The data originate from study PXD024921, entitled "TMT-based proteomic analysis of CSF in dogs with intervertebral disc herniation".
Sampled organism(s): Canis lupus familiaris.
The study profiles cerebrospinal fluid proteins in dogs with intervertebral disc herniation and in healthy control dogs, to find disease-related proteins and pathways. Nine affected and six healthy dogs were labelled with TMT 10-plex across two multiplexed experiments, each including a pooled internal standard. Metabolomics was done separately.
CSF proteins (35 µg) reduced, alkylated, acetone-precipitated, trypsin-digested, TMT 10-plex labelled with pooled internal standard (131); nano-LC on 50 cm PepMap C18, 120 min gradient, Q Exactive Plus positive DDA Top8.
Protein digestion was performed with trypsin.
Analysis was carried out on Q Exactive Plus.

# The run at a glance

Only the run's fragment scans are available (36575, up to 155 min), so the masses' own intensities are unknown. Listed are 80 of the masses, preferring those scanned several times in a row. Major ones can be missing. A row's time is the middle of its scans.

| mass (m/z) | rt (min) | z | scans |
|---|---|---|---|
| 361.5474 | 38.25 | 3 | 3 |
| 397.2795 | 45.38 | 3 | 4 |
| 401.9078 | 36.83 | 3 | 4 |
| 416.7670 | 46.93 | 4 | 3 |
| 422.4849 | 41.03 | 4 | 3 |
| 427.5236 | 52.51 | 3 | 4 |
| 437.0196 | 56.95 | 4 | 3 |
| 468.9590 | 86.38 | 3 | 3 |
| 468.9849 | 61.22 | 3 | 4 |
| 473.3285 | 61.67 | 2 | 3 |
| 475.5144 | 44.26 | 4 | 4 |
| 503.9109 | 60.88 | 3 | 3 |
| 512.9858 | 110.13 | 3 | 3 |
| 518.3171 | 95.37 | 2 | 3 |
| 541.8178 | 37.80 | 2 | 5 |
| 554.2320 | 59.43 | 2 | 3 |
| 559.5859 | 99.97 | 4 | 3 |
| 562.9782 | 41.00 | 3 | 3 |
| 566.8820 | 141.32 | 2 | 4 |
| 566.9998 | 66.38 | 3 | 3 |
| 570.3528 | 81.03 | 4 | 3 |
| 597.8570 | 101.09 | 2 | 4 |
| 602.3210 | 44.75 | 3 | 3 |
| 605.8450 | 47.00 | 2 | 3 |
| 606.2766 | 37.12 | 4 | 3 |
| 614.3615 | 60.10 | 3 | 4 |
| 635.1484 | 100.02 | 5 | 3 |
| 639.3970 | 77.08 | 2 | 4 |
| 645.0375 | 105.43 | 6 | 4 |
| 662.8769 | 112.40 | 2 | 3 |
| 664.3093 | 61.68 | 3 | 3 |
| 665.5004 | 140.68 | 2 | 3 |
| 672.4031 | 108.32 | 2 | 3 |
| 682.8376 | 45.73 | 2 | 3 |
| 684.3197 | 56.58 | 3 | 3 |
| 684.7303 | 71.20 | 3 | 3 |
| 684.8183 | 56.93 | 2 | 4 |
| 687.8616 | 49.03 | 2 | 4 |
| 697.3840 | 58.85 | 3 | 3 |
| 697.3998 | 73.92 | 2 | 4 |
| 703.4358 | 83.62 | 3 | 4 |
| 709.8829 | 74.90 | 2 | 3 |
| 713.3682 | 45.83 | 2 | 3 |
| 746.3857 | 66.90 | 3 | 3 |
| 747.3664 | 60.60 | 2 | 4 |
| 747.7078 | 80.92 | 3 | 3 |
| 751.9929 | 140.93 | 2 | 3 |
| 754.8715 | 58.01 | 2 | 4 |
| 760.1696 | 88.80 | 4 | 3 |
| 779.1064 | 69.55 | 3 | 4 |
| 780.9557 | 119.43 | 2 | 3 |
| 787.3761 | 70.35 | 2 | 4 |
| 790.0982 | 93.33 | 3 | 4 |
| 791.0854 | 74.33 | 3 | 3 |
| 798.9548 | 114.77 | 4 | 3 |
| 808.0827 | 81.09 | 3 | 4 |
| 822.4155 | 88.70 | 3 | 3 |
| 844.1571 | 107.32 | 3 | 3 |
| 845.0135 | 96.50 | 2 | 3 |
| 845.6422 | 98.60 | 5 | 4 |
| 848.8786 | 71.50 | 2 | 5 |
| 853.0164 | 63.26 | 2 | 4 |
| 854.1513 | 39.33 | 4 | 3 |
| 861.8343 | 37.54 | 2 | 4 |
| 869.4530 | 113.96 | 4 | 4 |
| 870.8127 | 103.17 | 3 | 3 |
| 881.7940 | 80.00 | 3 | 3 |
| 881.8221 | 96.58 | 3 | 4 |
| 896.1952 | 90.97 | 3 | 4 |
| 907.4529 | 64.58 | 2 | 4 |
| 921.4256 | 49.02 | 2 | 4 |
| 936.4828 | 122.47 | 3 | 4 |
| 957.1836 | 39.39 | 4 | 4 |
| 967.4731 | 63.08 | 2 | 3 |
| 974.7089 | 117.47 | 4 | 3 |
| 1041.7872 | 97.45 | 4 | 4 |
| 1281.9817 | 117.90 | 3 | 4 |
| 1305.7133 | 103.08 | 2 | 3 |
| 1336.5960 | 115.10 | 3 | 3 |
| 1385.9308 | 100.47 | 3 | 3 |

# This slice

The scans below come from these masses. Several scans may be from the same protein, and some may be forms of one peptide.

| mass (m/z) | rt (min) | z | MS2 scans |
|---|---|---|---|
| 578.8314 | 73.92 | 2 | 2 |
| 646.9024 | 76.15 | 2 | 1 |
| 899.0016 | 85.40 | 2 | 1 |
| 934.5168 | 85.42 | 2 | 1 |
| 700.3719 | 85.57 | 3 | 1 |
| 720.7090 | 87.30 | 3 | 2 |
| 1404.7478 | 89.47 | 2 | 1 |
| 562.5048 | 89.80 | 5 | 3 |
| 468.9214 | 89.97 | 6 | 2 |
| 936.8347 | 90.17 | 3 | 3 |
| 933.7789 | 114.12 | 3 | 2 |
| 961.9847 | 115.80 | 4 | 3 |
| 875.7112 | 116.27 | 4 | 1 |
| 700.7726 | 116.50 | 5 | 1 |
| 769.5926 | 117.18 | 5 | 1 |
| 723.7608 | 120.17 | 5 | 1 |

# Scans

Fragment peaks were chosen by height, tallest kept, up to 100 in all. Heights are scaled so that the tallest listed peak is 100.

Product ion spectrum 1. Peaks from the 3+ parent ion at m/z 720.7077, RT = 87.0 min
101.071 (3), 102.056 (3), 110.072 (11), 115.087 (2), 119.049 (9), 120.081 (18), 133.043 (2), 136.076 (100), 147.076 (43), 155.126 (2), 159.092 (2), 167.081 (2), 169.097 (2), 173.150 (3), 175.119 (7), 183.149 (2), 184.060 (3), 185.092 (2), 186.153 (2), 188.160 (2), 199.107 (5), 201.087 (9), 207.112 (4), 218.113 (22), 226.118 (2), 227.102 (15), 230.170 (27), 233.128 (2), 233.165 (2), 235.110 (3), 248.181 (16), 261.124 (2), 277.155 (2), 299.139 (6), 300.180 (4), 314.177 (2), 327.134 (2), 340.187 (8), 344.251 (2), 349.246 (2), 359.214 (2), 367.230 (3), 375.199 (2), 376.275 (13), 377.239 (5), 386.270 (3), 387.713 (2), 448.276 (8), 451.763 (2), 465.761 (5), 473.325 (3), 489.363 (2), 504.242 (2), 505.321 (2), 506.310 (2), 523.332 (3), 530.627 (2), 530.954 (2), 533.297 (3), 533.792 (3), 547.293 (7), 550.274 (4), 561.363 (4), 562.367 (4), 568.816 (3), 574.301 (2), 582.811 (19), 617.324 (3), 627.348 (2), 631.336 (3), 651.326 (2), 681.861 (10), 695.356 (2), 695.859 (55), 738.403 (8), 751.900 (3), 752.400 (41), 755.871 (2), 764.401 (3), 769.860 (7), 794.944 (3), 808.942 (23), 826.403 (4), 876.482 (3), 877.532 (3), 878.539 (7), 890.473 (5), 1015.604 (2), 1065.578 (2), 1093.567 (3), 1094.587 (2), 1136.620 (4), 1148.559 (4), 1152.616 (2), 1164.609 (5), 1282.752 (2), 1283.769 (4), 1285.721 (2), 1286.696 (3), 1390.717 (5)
Hits:
1) (+229.16)-RHPYFYAPELLYYAQ, confident, 99%
Fragment matches: 136.076 Imm-Y, 695.859 b9^2, 147.076 y1, 752.400 b10^2, 230.170 tag ion, 808.942 b11^2, 218.113 y2, 582.811 b7^2, 120.081 Imm-F, 227.102 int PE, 110.072 Imm-H, 201.087 y2-NH3, 340.187 int PEL, 547.293 b6^2, 299.139 int YY-CO, 1164.609 b7, 890.473 b12^2, 199.107 int PE-CO, 465.761 b5^2, 1390.717 b9, 207.112 int YA-CO, 1136.620 a7, 101.071 Imm-Q, 386.270 b1, 102.056 Imm-E, 631.336 b8^2, 523.332 b2, 235.110 int YA, 1093.567 b6, 327.134 int YY, 169.097 int AP, 233.128 int PY-CO, 505.321 b2-H2O, 277.155 int LY, 1065.578 a6, 261.124 int PY, 574.301 b7-NH3^2

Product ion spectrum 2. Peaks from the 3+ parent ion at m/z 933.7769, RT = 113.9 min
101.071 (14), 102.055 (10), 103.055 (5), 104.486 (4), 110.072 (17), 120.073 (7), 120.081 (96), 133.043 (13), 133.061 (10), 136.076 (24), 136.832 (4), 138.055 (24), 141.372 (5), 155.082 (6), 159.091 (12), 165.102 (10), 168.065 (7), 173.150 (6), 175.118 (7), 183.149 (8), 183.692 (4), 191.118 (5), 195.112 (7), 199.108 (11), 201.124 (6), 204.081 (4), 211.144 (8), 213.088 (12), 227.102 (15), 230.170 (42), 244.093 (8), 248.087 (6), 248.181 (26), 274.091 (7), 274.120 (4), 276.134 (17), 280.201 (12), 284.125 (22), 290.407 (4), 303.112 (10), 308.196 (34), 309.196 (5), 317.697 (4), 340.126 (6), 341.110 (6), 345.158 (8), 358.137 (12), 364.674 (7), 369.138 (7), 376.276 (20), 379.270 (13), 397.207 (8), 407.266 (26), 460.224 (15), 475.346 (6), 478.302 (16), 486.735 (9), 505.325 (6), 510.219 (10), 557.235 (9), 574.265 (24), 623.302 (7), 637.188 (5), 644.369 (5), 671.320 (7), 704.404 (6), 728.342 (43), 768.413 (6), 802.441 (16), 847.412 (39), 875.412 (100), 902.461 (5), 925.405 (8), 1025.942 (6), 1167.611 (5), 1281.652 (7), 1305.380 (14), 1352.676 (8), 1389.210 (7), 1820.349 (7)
Hits:
1) (+229.16)-DDNPGFPPLVAPEPDALC(+57.02)AAFQDN, fairly confident, 90%
Fragment matches: 875.412 b6, 120.081 Imm-F, 728.342 b5, 230.170 tag ion, 847.412 a6, 308.196 int PPL, 407.266 int PPLV, 574.265 b3, 284.125 int PDA, 478.302 int PPLVA, 460.224 b2, 101.071 Imm-Q, 133.043 Imm-C(cam), 358.137 y3-H2O, 102.055 Imm-E, 133.061 y1, 303.112 int C(+57.02)AA, 510.219 int PEPDA, 557.235 b3-NH3, 345.158 int ALC(+57.02), 397.207 int VAPE, 623.302 int PEPDAL, 1281.652 b10, 671.320 b4, 248.087 y2

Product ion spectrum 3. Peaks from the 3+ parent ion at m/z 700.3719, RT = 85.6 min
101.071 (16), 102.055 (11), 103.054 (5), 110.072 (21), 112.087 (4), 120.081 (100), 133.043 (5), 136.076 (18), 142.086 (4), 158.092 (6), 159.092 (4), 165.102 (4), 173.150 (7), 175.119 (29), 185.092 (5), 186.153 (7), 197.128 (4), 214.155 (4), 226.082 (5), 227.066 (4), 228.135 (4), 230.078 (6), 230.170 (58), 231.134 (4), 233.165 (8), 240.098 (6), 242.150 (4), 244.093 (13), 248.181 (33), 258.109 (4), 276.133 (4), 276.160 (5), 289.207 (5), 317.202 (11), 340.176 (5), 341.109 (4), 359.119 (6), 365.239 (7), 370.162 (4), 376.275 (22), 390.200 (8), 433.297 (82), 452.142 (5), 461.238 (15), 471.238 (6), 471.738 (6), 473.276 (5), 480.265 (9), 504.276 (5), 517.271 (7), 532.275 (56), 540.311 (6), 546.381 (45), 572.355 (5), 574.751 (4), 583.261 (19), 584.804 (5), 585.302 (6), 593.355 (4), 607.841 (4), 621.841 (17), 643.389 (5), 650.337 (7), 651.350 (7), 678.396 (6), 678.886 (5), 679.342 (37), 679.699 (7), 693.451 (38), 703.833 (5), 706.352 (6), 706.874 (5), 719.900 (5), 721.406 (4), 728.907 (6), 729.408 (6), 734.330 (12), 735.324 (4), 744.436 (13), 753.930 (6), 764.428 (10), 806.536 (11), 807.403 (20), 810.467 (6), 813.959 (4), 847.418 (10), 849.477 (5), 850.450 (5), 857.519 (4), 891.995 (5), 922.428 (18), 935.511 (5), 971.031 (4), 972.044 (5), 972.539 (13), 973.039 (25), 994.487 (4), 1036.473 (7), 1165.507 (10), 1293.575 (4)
Hits:
1) (+229.16)-C(+57.02)AAFQDNEQLFLGK(+229.16), confident, 99%
Fragment matches: 120.081 Imm-F, 433.297 y2, 230.170 tag ion, 532.275 b3, 546.381 y3, 693.451 y4, 679.342 b4, 376.275 y1, 807.403 b5, 922.428 b6, 101.071 Imm-Q, 461.238 b2, 244.093 int QD, 102.055 Imm-E, 806.536 y5, 1165.507 b8, 390.200 b1, 651.350 a4, 1036.473 b7, 359.119 int DNE, 240.098 int EQ-H2O, 230.078 int DN, 504.276 a3, 133.043 Imm-C(cam), 341.109 int DNE-H2O, 214.155 int QL-CO, 258.109 int EQ, 276.133 int FQ, 1293.575 b9, 242.150 int QL

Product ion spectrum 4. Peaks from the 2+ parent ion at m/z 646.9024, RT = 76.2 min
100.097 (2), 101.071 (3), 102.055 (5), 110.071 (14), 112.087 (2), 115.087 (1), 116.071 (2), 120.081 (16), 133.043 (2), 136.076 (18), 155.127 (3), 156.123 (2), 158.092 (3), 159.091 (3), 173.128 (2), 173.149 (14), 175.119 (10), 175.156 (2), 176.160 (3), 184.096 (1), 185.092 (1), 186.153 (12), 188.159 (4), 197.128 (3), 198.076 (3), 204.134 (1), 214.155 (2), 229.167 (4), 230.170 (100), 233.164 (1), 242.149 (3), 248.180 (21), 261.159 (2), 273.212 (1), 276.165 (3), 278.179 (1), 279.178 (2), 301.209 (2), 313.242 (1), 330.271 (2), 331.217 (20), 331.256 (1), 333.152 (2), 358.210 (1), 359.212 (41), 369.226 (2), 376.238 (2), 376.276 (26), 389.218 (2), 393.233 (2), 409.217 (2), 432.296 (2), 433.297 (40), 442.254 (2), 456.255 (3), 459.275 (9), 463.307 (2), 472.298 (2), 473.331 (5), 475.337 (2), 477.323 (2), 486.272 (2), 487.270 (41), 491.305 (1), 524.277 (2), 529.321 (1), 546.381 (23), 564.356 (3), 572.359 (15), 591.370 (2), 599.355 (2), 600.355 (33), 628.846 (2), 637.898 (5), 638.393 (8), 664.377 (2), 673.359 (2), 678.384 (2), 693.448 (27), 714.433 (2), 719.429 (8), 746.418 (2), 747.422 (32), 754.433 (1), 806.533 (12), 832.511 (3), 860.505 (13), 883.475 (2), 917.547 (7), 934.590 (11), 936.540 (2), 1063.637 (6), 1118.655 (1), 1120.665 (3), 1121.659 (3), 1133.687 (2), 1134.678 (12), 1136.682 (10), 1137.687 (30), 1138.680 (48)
Compared with scan 3, this peptide measures about 806.30 Da lighter. The peaks in common include that scan's y1, y2, y3, y4 and y5. Moved by the same mass: scan 3's b8 to 359.212 (b1 here), b9 to 487.270 (b2 here).
Hits:
1) (+229.16)-EQLFLGK(+229.16), confident, 99%
Fragment matches: 230.170 tag ion, 359.212 b1, 487.270 b2, 433.297 y2, 600.355 b3, 747.422 b4, 693.448 y4, 376.276 y1, 546.381 y3, 331.217 a1, 120.081 Imm-F, 572.359 a3, 860.505 b5, 806.533 y5, 934.590 y6, 459.275 a2, 638.393 p-NH3^2, 719.429 a4, 637.898 p-H2O^2, 102.055 Imm-E, 242.149 int QL, 101.071 Imm-Q, 832.511 a5, 261.159 int LF, 389.218 int QLF, 214.155 int QL-CO, 233.164 int LF-CO

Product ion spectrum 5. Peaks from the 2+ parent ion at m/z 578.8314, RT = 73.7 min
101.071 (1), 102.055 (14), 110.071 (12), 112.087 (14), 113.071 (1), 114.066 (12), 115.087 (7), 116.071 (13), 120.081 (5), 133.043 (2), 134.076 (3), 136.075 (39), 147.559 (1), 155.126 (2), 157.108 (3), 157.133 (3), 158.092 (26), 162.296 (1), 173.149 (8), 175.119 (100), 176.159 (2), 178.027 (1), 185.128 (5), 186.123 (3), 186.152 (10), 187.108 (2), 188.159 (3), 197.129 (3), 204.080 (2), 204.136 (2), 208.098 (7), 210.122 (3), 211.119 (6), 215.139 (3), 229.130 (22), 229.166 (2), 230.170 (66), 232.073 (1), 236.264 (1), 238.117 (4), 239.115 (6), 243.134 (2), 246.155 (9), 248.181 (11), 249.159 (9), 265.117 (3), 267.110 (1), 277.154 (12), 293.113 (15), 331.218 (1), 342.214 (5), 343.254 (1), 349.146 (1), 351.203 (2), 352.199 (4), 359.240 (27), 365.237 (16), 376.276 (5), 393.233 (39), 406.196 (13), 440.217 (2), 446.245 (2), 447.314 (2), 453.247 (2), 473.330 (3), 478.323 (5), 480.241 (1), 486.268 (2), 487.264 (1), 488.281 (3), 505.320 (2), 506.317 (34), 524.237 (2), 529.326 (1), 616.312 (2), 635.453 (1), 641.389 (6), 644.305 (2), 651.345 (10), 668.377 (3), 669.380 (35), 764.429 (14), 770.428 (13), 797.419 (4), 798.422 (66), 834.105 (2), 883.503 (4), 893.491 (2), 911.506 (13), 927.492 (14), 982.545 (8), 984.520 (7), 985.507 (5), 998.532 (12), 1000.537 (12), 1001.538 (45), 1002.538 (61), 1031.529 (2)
Hits:
1) (+229.16)-YLYEIAR, confident, 99%
Fragment matches: 175.119 y1, 798.422 b4, 230.170 tag ion, 136.075 Imm-Y, 393.233 b1, 669.380 b3, 506.317 b2, 359.240 y3, 158.092 y1-NH3, 229.130 y2-NH3, 365.237 a1, 293.113 int YE, 764.429 y6, 112.087 Imm-R-NH3, 102.055 Imm-E, 406.196 int LYE, 911.506 b5, 770.428 a4, 277.154 int LY, 651.345 y5, 249.159 int LY-CO, 246.155 y2, 982.545 b6, 641.389 a3, 342.214 y3-NH3, 478.323 a2, 185.128 int IA, 488.281 y4, 157.108 y1-H2O, 265.117 int YE-CO, 215.139 int EI-CO, 157.133 int IA-CO, 893.491 b5-H2O, 243.134 int EI

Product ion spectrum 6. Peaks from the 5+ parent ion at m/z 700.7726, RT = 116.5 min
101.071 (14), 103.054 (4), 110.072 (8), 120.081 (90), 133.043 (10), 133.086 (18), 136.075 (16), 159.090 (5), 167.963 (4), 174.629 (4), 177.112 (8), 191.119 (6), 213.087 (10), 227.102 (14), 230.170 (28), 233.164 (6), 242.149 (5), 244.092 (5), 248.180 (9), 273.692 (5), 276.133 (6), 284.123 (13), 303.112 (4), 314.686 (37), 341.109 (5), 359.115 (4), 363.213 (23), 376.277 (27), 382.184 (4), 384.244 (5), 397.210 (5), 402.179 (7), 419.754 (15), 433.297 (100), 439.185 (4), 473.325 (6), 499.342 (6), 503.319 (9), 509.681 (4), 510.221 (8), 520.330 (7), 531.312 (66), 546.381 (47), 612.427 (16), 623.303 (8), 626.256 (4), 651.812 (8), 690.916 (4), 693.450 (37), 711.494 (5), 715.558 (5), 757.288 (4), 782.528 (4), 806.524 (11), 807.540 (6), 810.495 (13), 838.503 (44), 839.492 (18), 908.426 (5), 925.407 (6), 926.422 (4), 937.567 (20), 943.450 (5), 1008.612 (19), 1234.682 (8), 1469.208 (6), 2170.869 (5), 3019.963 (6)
Compared with scan 3, the neutral mass is about 1400.73 Da heavier. Recurring here: scan 3's y1, y2, y3, y4 and y5.
Hits:
1) (+229.16)-PGFPPLVAPEPDALC(+57.02)AAFQDNEQLFLGK(+229.16), fairly confident, 90%
Fragment matches: 433.297 y2, 120.081 Imm-F, 531.312 b3, 546.381 y3, 838.503 b6, 693.450 y4, 230.170 tag ion, 376.277 y1, 937.567 b7, 1008.612 b8, 227.102 int PE, 101.071 Imm-Q, 284.123 int PDA, 806.524 y5, 213.087 int PD, 133.043 Imm-C(cam), 503.319 a3, 510.221 int PEPDA, 623.303 int PEPDAL, 276.133 int FQ, 242.149 int QL, 244.092 int QD, 384.244 b2, 273.692 y3^2, 397.210 int VAPE, 303.112 int C(+57.02)AA, 439.185 int PEPD

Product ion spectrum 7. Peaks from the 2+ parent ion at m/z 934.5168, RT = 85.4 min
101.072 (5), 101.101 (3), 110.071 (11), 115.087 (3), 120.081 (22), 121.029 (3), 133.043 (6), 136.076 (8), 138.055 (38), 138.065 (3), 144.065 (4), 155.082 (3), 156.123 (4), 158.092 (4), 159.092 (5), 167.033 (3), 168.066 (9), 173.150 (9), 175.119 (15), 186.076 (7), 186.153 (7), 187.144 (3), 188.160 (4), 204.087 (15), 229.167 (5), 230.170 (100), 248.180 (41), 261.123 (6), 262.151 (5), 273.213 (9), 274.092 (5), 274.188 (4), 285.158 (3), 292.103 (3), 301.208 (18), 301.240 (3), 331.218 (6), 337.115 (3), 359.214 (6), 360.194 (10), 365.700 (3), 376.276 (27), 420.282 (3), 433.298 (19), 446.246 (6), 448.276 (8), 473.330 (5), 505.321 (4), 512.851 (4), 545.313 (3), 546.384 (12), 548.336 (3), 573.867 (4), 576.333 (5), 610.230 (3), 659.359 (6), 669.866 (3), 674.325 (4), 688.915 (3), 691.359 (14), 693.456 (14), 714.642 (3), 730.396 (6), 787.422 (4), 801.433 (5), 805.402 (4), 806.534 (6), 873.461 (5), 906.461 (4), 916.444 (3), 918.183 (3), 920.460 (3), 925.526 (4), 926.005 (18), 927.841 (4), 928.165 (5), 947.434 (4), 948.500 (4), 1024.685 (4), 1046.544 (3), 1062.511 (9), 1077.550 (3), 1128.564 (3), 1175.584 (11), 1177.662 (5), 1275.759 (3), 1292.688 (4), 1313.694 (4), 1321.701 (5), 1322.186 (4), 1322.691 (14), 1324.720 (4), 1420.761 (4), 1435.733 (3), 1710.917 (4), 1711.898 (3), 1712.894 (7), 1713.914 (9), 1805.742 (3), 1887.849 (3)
Relative to scan 3, the neutral mass is about 231.07 Da lighter. The peaks in common include that scan's y1, y2, y3, y4 and y5. Moved by the same mass: scan 3's b3 to 301.208 (b1 here), b4 to 448.276 (b2 here), b5 to 576.333 (b3 here), b6 to 691.359 (b4 here), b7 to 805.402 (b5 here).
Hits:
1) (+229.16)-AFQDNEQLFLGK(+229.16), confident, 99%
Fragment matches: 230.170 tag ion, 376.276 y1, 120.081 Imm-F, 433.298 y2, 301.208 b1, 926.005 p-NH3^2, 693.456 y4, 691.359 b4, 546.384 y3, 1175.584 b8, 273.213 a1, 1062.511 b7, 448.276 b2, 806.534 y5, 576.333 b3, 1177.662 y8, 101.072 Imm-Q, 1420.761 y10, 1292.688 y9, 925.526 p-H2O^2, 805.402 b5, 674.325 b4-NH3, 420.282 a2, 548.336 a3, 1435.733 b10, 916.444 b6-H2O

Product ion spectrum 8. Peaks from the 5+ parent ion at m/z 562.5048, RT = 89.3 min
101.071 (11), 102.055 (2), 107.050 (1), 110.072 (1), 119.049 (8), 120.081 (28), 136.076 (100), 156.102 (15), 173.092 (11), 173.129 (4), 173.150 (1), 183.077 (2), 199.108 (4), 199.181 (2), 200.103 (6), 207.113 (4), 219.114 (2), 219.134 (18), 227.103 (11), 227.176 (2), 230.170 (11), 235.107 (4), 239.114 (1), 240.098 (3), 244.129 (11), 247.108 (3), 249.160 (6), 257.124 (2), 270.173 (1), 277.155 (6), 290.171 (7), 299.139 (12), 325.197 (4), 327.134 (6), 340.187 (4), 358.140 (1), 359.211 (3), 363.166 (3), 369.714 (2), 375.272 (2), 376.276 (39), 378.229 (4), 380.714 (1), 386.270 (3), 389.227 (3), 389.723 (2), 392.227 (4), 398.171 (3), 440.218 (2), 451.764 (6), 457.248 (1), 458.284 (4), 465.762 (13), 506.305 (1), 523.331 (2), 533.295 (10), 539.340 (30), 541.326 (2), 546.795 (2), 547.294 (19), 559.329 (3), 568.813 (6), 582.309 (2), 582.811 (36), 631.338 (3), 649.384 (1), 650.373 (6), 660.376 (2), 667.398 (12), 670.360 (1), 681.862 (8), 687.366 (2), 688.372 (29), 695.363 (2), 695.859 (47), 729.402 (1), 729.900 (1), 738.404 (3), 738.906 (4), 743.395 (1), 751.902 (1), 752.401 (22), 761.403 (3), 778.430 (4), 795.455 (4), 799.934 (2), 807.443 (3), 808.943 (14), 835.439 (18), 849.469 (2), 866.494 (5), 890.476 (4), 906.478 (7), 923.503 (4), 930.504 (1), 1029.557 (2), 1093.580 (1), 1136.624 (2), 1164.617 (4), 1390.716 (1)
Compared with scan 1, the neutral mass is about 648.39 Da heavier. Recurring here: that scan's b7, b7^2, b8^2, b9, b9^2, b10^2, b11^2 and b12^2. Shifted by that mass: scan 1's y1 to 795.455 (y4 here), y2 to 866.494 (y5 here).
Hits:
1) (+229.16)-RHPYFYAPELLYYAQQYK(+229.16), confident, 99%
Fragment matches: 136.076 Imm-Y, 695.859 b9^2, 376.276 y1, 582.811 b7^2, 539.340 y2, 120.081 Imm-F, 752.401 b10^2, 547.294 b6^2, 808.943 b11^2, 465.762 b5^2, 667.398 y3, 299.139 int YY-CO, 101.071 Imm-Q, 230.170 tag ion, 227.103 int PE, 650.373 y3-NH3, 327.134 int YY, 200.103 int AQ, 277.155 int LY, 249.160 int LY-CO, 866.494 y5, 340.187 int PEL, 235.107 int YA, 207.113 int YA-CO, 392.227 b4^2, 1164.617 b7, 795.455 y4, 778.430 y4-NH3, 199.108 int PE-CO, 890.476 b12^2, 631.338 b8^2, 363.166 int YAQ, 386.270 b1, 398.171 int YYA, 227.176 int LL, 389.723 y4-NH3^2, 199.181 int LL-CO, 799.934 b11-H2O^2, 523.331 b2, 440.218 int LYY, 1136.624 a7, 849.469 y5-NH3, 102.055 Imm-E, 257.124 int QQ, 1029.557 y6, 1093.580 b6, 1390.716 b9, 743.395 b10-H2O^2, 649.384 y3-H2O, 270.173 y2^2, 457.248 b5-NH3^2, 110.072 Imm-H, 506.305 b2-NH3

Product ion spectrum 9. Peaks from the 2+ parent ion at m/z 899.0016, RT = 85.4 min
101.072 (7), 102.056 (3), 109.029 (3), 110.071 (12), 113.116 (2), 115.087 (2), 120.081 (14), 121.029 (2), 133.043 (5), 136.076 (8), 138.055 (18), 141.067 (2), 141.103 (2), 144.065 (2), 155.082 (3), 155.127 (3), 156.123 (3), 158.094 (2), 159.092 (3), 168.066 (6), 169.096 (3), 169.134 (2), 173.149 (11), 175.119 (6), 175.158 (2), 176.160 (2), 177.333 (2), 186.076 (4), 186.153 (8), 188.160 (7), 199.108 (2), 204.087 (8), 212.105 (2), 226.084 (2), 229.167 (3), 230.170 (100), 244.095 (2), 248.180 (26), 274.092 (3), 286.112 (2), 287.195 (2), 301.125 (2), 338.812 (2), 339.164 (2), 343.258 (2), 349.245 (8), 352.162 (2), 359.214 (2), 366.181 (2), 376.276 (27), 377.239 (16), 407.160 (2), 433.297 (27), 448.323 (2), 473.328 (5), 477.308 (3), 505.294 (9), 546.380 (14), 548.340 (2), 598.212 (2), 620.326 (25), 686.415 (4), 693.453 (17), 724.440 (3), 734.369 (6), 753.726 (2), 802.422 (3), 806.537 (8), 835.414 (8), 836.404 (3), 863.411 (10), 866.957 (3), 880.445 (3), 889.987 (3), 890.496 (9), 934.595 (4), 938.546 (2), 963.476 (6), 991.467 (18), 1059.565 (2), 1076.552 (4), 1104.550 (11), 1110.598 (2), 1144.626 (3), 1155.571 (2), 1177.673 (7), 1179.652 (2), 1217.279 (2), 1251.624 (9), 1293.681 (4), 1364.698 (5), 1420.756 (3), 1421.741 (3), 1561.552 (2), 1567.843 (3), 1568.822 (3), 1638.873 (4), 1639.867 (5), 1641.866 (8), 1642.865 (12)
Compared with scan 7, this peptide measures about 71.03 Da lighter. Recurring here: that scan's y1, y2, y3, y4, y5, y8 and y10. Shifted by that mass: scan 7's b2 to 377.239 (b1 here), b3 to 505.294 (b2 here), b4 to 620.326 (b3 here), b5 to 734.369 (b4 here), b7 to 991.467 (b6 here).
Hits:
1) (+229.16)-FQDNEQLFLGK(+229.16), confident, 99%
Fragment matches: 230.170 tag ion, 433.297 y2, 376.276 y1, 620.326 b3, 991.467 b6, 693.453 y4, 377.239 b1, 546.380 y3, 120.081 Imm-F, 1104.550 b7, 863.411 b5, 890.496 p-NH3^2, 1251.624 b8, 505.294 b2, 806.537 y5, 835.414 a5, 349.245 a1, 101.072 Imm-Q, 1177.673 y8, 963.476 a6, 734.369 b4, 1364.698 b9, 934.595 y6, 1076.552 a7, 102.056 Imm-E, 1421.741 b10, 889.987 p-H2O^2, 477.308 a2, 1420.756 y10

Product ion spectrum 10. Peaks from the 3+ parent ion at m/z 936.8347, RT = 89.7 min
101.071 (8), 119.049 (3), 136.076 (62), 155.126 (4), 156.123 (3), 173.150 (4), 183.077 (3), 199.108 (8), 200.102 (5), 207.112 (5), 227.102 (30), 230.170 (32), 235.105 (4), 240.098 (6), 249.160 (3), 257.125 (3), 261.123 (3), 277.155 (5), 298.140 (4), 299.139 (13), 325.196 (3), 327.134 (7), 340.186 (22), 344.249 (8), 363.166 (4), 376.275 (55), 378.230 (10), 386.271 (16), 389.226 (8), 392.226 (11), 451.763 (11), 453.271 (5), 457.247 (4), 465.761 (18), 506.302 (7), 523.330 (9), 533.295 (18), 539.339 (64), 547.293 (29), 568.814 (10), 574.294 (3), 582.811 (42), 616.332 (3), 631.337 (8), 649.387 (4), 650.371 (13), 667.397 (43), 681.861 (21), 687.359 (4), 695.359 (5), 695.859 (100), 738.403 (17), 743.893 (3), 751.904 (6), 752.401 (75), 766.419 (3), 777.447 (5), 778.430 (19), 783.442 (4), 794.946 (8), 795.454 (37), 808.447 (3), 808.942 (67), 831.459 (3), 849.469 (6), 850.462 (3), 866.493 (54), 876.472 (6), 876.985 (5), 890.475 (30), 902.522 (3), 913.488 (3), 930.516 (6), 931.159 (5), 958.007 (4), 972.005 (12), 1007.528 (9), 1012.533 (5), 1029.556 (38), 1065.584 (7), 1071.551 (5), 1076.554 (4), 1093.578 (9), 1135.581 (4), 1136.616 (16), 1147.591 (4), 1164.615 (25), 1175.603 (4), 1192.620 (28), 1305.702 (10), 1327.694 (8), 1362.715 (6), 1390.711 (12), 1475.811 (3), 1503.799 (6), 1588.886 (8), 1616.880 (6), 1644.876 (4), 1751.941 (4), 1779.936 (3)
Same neutral mass as scan 8, at another charge and at about the same time. Shared peaks include that scan's b11^2, b12^2, y1, y2, y3, y4, y5 and y6.
Hits:
1) (+229.16)-RHPYFYAPELLYYAQQYK(+229.16), confident, 99%
Fragment matches: 695.859 b9^2, 752.401 b10^2, 808.942 b11^2, 539.339 y2, 136.076 Imm-Y, 376.275 y1, 866.493 y5, 667.397 y3, 582.811 b7^2, 1029.556 y6, 795.454 y4, 230.170 tag ion, 227.102 int PE, 890.475 b12^2, 547.293 b6^2, 1192.620 y7, 1164.615 b7, 340.186 int PEL, 778.430 y4-NH3, 465.761 b5^2, 1136.616 a7, 386.271 b1, 299.139 int YY-CO, 650.371 y3-NH3, 1390.711 b9, 972.005 b13^2, 392.226 b4^2, 1305.702 y8, 523.330 b2, 1093.578 b6, 1007.528 b14^2, 101.071 Imm-Q, 631.337 b8^2, 199.108 int PE-CO, 1588.886 a11, 327.134 int YY, 1065.584 a6, 506.302 b2-NH3, 1503.799 b10, 1362.715 a9, 1616.880 b11, 849.469 y5-NH3, 930.516 b5, 200.102 int AQ, 1012.533 y6-NH3, 453.271 int PELL, 277.155 int LY, 1071.551 b15^2, 777.447 y4-H2O, 931.159 p-NH3^3, 1147.591 b7-NH3, 1135.581 b16^2, 1644.876 y11, 783.442 b4, 363.166 int YAQ, 1175.603 y7-NH3, 649.387 y3-H2O, 1751.941 a12, 298.140 int APE, 1076.554 b6-NH3, 457.247 b5-NH3^2, 574.294 b7-NH3^2, 249.160 int LY-CO, 261.123 int PY, 616.332 int PELLY, 257.125 int QQ, 1779.936 b12, 766.419 b4-NH3, 902.522 a5, 913.488 b5-NH3, 743.893 b10-NH3^2

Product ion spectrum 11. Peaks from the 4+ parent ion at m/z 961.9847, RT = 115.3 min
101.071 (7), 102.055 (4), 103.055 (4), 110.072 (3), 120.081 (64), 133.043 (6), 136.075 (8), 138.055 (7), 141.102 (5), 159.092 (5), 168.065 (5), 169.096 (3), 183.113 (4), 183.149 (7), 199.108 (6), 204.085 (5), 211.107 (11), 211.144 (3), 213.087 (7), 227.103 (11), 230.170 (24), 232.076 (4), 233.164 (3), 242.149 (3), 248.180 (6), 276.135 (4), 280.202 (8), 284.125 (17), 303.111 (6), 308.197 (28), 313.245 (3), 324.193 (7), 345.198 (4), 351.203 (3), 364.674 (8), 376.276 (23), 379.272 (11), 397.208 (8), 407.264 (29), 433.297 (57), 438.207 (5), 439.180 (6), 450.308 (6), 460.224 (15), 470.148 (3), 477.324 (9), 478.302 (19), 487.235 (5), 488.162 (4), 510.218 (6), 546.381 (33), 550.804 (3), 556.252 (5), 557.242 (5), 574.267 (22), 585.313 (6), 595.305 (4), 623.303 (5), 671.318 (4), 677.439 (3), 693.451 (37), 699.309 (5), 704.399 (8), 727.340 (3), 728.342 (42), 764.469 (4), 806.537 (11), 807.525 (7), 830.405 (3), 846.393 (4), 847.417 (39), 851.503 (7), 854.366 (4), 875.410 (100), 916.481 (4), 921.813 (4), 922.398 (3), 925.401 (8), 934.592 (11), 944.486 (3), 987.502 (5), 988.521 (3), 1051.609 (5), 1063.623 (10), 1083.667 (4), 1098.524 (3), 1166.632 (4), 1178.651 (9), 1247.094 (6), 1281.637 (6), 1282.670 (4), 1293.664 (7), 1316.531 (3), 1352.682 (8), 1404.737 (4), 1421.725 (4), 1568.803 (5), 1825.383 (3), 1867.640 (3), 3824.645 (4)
Compared with scan 6, the neutral mass is about 345.08 Da heavier. Shared peaks include scan 6's y1, y2, y3, y4 and y5.
Hits:
1) (+229.16)-DDNPGFPPLVAPEPDALC(+57.02)AAFQDN(+0.98)EQLFLGK(+229.16), fairly confident, 95%
Fragment matches: 875.410 b6, 120.081 Imm-F, 433.297 y2, 728.342 b5, 847.417 a6, 693.451 y4, 546.381 y3, 407.264 int PPLV, 308.197 int PPL, 230.170 tag ion, 376.276 y1, 574.267 b3, 478.302 int PPLVA, 284.125 int PDA, 460.224 b2, 227.103 int PE, 934.592 y6, 806.537 y5, 397.208 int VAPE, 213.087 int PD, 101.071 Imm-Q, 183.149 int PL-CO, 199.108 int PE-CO, 303.111 int C(+57.02)AA, 510.218 int PEPDA, 133.043 Imm-C(cam), 439.180 int PEPD, 557.242 b3-NH3, 623.303 int PEPDAL, 1568.803 y11, 556.252 b3-H2O, 141.102 int AP-CO, 276.135 int FQ, 488.162 int QDN(+0.98)E, 232.076 int C(+57.02)A, 671.318 b4, 102.055 Imm-E, 345.198 b1, 211.144 int PL, 169.096 int AP, 242.149 int QL

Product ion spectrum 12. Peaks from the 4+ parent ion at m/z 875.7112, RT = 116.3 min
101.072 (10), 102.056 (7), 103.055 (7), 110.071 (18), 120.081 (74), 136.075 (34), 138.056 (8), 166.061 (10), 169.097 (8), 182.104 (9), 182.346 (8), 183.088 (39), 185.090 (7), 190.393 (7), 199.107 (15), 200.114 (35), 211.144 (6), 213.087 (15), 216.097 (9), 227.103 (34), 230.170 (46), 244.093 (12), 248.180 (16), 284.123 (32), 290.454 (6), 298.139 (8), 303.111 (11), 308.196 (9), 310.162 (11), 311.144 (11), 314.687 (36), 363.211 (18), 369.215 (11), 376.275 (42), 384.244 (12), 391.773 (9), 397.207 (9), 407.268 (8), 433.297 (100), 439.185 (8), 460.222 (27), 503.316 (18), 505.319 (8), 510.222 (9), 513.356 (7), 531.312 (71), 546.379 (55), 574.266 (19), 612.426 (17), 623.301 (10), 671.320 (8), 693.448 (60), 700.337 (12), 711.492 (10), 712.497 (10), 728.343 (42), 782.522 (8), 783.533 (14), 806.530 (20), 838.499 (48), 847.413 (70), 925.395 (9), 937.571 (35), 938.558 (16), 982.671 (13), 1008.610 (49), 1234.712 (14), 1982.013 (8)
Same neutral mass as scan 6, in a different charge state and at about the same time. Shared peaks include that scan's b6, b7, b8, y1, y2, y3, y4 and y5.
Hits:
1) (+229.16)-PGFPPLVAPEPDALC(+57.02)AAFQDNEQLFLGK(+229.16), fairly confident, 90%
Fragment matches: 433.297 y2, 120.081 Imm-F, 531.312 b3, 693.448 y4, 546.379 y3, 1008.610 b8, 838.499 b6, 230.170 tag ion, 376.275 y1, 937.571 b7, 227.103 int PE, 284.123 int PDA, 806.530 y5, 503.316 a3, 199.107 int PE-CO, 213.087 int PD, 1234.712 b10, 384.244 b2, 244.093 int QD, 303.111 int C(+57.02)AA, 101.072 Imm-Q, 623.301 int PEPDAL, 397.207 int VAPE, 510.222 int PEPDA, 216.097 int QD-CO, 308.196 int PPL, 169.097 int AP, 407.268 int PPLV, 298.139 int APE, 439.185 int PEPD, 185.090 int PD-CO, 102.056 Imm-E, 211.144 int PL

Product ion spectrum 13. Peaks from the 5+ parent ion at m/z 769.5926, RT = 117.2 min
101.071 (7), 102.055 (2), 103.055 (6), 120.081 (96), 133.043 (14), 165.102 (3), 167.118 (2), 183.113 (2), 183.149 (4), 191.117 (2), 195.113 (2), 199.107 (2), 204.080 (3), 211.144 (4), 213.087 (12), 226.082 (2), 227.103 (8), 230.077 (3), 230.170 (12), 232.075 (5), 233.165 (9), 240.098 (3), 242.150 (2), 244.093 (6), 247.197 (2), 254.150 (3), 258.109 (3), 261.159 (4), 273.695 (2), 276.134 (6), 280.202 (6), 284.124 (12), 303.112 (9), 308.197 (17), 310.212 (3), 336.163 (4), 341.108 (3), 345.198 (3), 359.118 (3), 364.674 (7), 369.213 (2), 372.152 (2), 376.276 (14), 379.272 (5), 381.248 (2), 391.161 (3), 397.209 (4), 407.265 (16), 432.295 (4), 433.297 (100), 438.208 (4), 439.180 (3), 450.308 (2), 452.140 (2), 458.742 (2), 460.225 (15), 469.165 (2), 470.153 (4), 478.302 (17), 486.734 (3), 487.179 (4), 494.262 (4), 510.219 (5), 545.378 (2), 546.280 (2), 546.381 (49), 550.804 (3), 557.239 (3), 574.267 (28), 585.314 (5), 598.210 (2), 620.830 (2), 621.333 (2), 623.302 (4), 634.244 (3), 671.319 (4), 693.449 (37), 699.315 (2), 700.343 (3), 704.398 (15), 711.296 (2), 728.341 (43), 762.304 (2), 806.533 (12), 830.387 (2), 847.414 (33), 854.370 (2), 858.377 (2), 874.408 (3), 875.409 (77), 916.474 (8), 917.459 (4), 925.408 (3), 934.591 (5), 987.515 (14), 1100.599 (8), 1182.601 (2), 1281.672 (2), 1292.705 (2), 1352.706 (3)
Compared with scan 11, this peptide measures about 0.98 Da lighter. The peaks in common include scan 11's b5, b6, y1, y2, y3, y4, y5 and y6.
Hits:
1) (+229.16)-DDNPGFPPLVAPEPDALC(+57.02)AAFQDNEQLFLGK(+229.16), confident, 99%
Fragment matches: 433.297 y2, 120.081 Imm-F, 875.409 b6, 546.381 y3, 728.341 b5, 693.449 y4, 847.414 a6, 574.267 b3, 308.197 int PPL, 478.302 int PPLVA, 407.265 int PPLV, 460.225 b2, 133.043 Imm-C(cam), 376.276 y1, 284.124 int PDA, 806.533 y5, 213.087 int PD, 230.170 tag ion, 303.112 int C(+57.02)AA, 233.165 int LF-CO, 227.103 int PE, 101.071 Imm-Q, 244.093 int QD, 276.134 int FQ, 510.219 int PEPDA, 232.075 int C(+57.02)A, 934.591 y6, 487.179 int QDNE, 671.319 b4, 397.209 int VAPE, 261.159 int LF, 211.144 int PL, 623.302 int PEPDAL, 183.149 int PL-CO, 391.161 int FQD, 439.180 int PEPD, 700.343 a5, 1352.706 b11, 359.118 int DNE, 204.080 int C(+57.02)A-CO, 240.098 int EQ-H2O, 341.108 int DNE-H2O, 230.077 int DN, 345.198 b1, 258.109 int EQ, 557.239 b3-NH3, 310.212 int PLV, 199.107 int PE-CO, 858.377 b6-NH3, 372.152 int NEQ, 195.113 int PP, 1182.601 b9, 1281.672 b10, 381.248 int PLVA, 1292.705 y9, 102.055 Imm-E, 273.695 y3^2, 167.118 int PP-CO, 242.150 int QL

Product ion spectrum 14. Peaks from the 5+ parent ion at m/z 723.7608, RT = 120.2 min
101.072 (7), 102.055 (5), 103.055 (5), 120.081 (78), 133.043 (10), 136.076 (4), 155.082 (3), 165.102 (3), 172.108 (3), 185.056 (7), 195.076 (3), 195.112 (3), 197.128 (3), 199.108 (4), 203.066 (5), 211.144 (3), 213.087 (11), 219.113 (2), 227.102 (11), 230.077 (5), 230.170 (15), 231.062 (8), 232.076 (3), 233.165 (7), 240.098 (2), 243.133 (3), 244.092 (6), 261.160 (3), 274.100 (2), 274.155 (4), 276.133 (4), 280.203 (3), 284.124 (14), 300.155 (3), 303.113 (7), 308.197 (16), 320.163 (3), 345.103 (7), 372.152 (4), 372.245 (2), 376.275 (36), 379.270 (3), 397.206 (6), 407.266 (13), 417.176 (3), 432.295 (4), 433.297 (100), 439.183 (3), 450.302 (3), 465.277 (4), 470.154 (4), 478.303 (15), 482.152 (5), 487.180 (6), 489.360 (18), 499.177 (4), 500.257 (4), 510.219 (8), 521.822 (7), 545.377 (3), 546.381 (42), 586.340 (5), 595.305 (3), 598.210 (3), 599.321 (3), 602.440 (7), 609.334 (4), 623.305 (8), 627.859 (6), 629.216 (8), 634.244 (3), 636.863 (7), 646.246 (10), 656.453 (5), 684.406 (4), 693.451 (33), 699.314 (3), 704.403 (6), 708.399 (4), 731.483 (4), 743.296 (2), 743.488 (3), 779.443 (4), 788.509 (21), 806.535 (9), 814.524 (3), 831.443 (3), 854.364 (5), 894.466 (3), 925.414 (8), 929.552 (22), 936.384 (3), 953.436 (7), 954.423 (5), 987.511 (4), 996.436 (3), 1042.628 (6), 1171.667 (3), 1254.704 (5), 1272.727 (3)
Relative to scan 13, this peptide measures about 229.16 Da lighter. The peaks in common include scan 13's y1, y2, y3, y4 and y5. Shifted by that mass: scan 13's b2 to 231.062, b3 to 345.103, b5 to 499.177, b6 to 646.246, b9 to 953.436.
Hits:
1) DDNPGFPPLVAPEPDALC(+57.02)AAFQDNEQLFLGK(+229.16), fairly confident, 90%
Fragment matches: 433.297 y2, 120.081 Imm-F, 546.381 y3, 376.275 y1, 693.451 y4, 308.197 int PPL, 478.303 int PPLVA, 230.170 tag ion, 284.124 int PDA, 407.266 int PPLV, 213.087 int PD, 227.102 int PE, 646.246 b6, 133.043 Imm-C(cam), 806.535 y5, 629.216 b6-NH3, 231.062 b2, 510.219 int PEPDA, 623.305 int PEPDAL, 233.165 int LF-CO, 953.436 b9, 101.072 Imm-Q, 303.113 int C(+57.02)AA, 345.103 b3, 397.206 int VAPE, 244.092 int QD, 487.180 int QDNE, 102.055 Imm-E, 482.152 b5-NH3, 230.077 int DN, 203.066 a2, 199.108 int PE-CO, 372.152 int NEQ, 499.177 b5, 276.133 int FQ, 300.155 int DAL, 211.144 int PL, 155.082 int PG, 232.076 int C(+57.02)A, 261.160 int LF, 439.183 int PEPD, 195.112 int PP, 743.296 b7, 219.113 int AF

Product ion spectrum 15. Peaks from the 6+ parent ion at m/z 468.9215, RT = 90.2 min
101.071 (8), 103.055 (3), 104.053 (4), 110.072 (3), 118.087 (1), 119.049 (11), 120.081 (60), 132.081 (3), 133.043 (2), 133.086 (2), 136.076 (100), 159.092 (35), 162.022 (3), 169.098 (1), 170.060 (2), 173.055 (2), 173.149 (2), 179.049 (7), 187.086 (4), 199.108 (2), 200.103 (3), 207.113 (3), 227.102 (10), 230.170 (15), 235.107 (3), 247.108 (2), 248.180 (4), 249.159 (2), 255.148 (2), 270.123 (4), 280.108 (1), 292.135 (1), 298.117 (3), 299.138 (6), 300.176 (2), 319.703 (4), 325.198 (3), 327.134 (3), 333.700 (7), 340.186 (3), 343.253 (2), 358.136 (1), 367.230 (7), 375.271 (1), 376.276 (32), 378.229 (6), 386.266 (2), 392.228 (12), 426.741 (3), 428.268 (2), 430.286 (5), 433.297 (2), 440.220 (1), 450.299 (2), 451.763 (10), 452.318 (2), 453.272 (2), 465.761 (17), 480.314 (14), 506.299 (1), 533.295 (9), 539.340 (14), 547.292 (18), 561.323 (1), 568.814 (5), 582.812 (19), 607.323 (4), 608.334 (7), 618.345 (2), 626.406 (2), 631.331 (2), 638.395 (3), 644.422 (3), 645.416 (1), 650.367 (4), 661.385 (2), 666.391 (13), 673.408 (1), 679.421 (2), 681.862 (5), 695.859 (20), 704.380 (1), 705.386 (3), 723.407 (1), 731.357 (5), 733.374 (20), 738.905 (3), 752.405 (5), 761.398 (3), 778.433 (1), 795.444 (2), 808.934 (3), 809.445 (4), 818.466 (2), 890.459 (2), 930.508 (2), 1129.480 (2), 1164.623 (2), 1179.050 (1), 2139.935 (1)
Same neutral mass as scan 8, at another charge. The peaks in common include scan 8's b8^2, b9^2, b10^2, b11^2, b12^2, y1, y2 and y4.
Hits:
1) (+229.16)-RHPYFYAPELLYYAQQYK(+229.16), confident, 99%
Fragment matches: 136.076 Imm-Y, 120.081 Imm-F, 376.276 y1, 695.859 b9^2, 582.812 b7^2, 547.292 b6^2, 465.761 b5^2, 230.170 tag ion, 539.340 y2, 392.228 b4^2, 227.102 int PE, 101.071 Imm-Q, 299.138 int YY-CO, 752.405 b10^2, 650.367 y3-NH3, 340.186 int PEL, 110.072 Imm-H, 327.134 int YY, 207.113 int YA-CO, 808.934 b11^2, 235.107 int YA, 200.103 int AQ, 199.108 int PE-CO, 795.444 y4, 631.331 b8^2, 386.266 b1, 453.272 int PELL, 1164.623 b7, 890.459 b12^2, 930.508 b5, 506.299 b2-NH3, 440.220 int LYY, 169.098 int AP, 778.433 y4-NH3

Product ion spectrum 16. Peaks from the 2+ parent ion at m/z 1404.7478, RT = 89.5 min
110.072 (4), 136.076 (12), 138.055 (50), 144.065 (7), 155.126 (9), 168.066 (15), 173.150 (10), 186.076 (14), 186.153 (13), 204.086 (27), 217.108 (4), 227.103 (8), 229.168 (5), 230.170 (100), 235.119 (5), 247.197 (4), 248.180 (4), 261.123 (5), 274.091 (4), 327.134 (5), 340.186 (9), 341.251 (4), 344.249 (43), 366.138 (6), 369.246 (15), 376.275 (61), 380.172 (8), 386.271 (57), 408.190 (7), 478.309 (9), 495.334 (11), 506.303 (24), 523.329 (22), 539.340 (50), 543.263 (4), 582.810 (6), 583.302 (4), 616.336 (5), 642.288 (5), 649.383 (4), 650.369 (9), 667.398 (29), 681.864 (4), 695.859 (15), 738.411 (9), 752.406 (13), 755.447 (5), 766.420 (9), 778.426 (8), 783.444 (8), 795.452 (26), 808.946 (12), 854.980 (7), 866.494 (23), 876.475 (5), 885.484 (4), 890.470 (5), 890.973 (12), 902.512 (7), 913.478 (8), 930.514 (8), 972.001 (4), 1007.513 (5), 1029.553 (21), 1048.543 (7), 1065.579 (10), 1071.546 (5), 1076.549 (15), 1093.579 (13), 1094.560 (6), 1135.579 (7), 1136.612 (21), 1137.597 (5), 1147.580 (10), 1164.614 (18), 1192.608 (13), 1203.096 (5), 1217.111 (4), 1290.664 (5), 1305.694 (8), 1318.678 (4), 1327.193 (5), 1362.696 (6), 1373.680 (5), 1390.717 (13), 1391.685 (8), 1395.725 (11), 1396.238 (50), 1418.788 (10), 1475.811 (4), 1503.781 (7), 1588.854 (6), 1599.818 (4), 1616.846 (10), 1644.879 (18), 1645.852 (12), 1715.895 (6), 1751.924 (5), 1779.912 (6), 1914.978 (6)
The same neutral mass as scan 10, in a different charge state and at about the same time. Shared peaks include scan 10's y2, y3, y4, y5, y6, y7, y8 and y11.
Hits:
1) (+229.16)-RHPYFYAPELLYYAQQYK(+229.16), confident, 99%
Fragment matches: 230.170 tag ion, 376.275 y1, 386.271 b1, 1396.238 p-NH3^2, 539.340 y2, 667.398 y3, 795.452 y4, 506.303 b2-NH3, 866.494 y5, 523.329 b2, 1029.553 y6, 1136.612 a7, 1164.614 b7, 1644.879 y11, 695.859 b9^2, 1076.549 b6-NH3, 1093.579 b6, 752.406 b10^2, 1192.608 y7, 1390.717 b9, 808.946 b11^2, 136.076 Imm-Y, 1395.725 p-H2O^2, 495.334 a2, 1418.788 y9, 1147.580 b7-NH3, 1065.579 a6, 340.186 int PEL, 650.369 y3-NH3, 766.420 b4-NH3, 913.478 b5-NH3, 1305.694 y8, 783.444 b4, 778.426 y4-NH3, 227.103 int PE, 930.514 b5, 408.190 int PYF, 1503.781 b10, 902.512 a5, 1135.579 b16^2, 1715.895 y12, 1779.912 b12, 261.123 int PY, 1203.096 y17-H2O^2, 755.447 a4, 616.336 int PELLY, 890.470 b12^2, 1007.513 b14^2, 1373.680 b9-NH3, 235.119 int HP, 327.134 int YY, 1071.546 b15^2, 642.288 int PYFYA, 110.072 Imm-H, 1217.111 b17^2, 972.001 b13^2, 649.383 y3-H2O

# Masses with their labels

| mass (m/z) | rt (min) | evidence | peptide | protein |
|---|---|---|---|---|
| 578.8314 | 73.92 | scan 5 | (+229.16)-YLYEIAR | ALB (or a close relative) |
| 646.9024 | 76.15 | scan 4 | (+229.16)-EQLFLGK(+229.16) | ALB |
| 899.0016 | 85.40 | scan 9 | (+229.16)-FQDNEQLFLGK(+229.16) | ALB |
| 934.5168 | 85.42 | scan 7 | (+229.16)-AFQDNEQLFLGK(+229.16) | ALB |
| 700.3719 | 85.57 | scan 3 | (+229.16)-C(+57.02)AAFQDNEQLFLGK(+229.16) | ALB |
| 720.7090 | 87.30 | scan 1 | (+229.16)-RHPYFYAPELLYYAQ | ALB |
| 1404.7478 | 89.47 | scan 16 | (+229.16)-RHPYFYAPELLYYAQQYK(+229.16) | ALB |
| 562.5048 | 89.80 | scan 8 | (+229.16)-RHPYFYAPELLYYAQQYK(+229.16) | ALB |
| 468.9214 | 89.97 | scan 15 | (+229.16)-RHPYFYAPELLYYAQQYK(+229.16) | ALB |
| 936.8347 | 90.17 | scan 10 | (+229.16)-RHPYFYAPELLYYAQQYK(+229.16) | ALB |
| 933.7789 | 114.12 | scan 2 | (+229.16)-DDNPGFPPLVAPEPDALC(+57.02)AAFQDN | ALB |
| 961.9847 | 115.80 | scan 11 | (+229.16)-DDNPGFPPLVAPEPDALC(+57.02)AAFQDN(+0.98)EQLFLGK(+229.16) | ALB |
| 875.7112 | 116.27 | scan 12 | (+229.16)-PGFPPLVAPEPDALC(+57.02)AAFQDNEQLFLGK(+229.16) | ALB |
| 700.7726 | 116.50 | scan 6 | (+229.16)-PGFPPLVAPEPDALC(+57.02)AAFQDNEQLFLGK(+229.16) | ALB |
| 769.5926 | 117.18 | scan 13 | (+229.16)-DDNPGFPPLVAPEPDALC(+57.02)AAFQDNEQLFLGK(+229.16) | ALB |
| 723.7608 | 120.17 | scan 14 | DDNPGFPPLVAPEPDALC(+57.02)AAFQDNEQLFLGK(+229.16) | ALB |

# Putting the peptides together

- Scans 1, 2, 3, 4, 5, 6, 7, 8, 9, 10, 11, 12, 13, 14, 15 and 16: 10 peptides of Albumin (ALB, P49822). These scans cover residues 131-186 of its 608 residues. 1 of the peptides could also come from a close relative.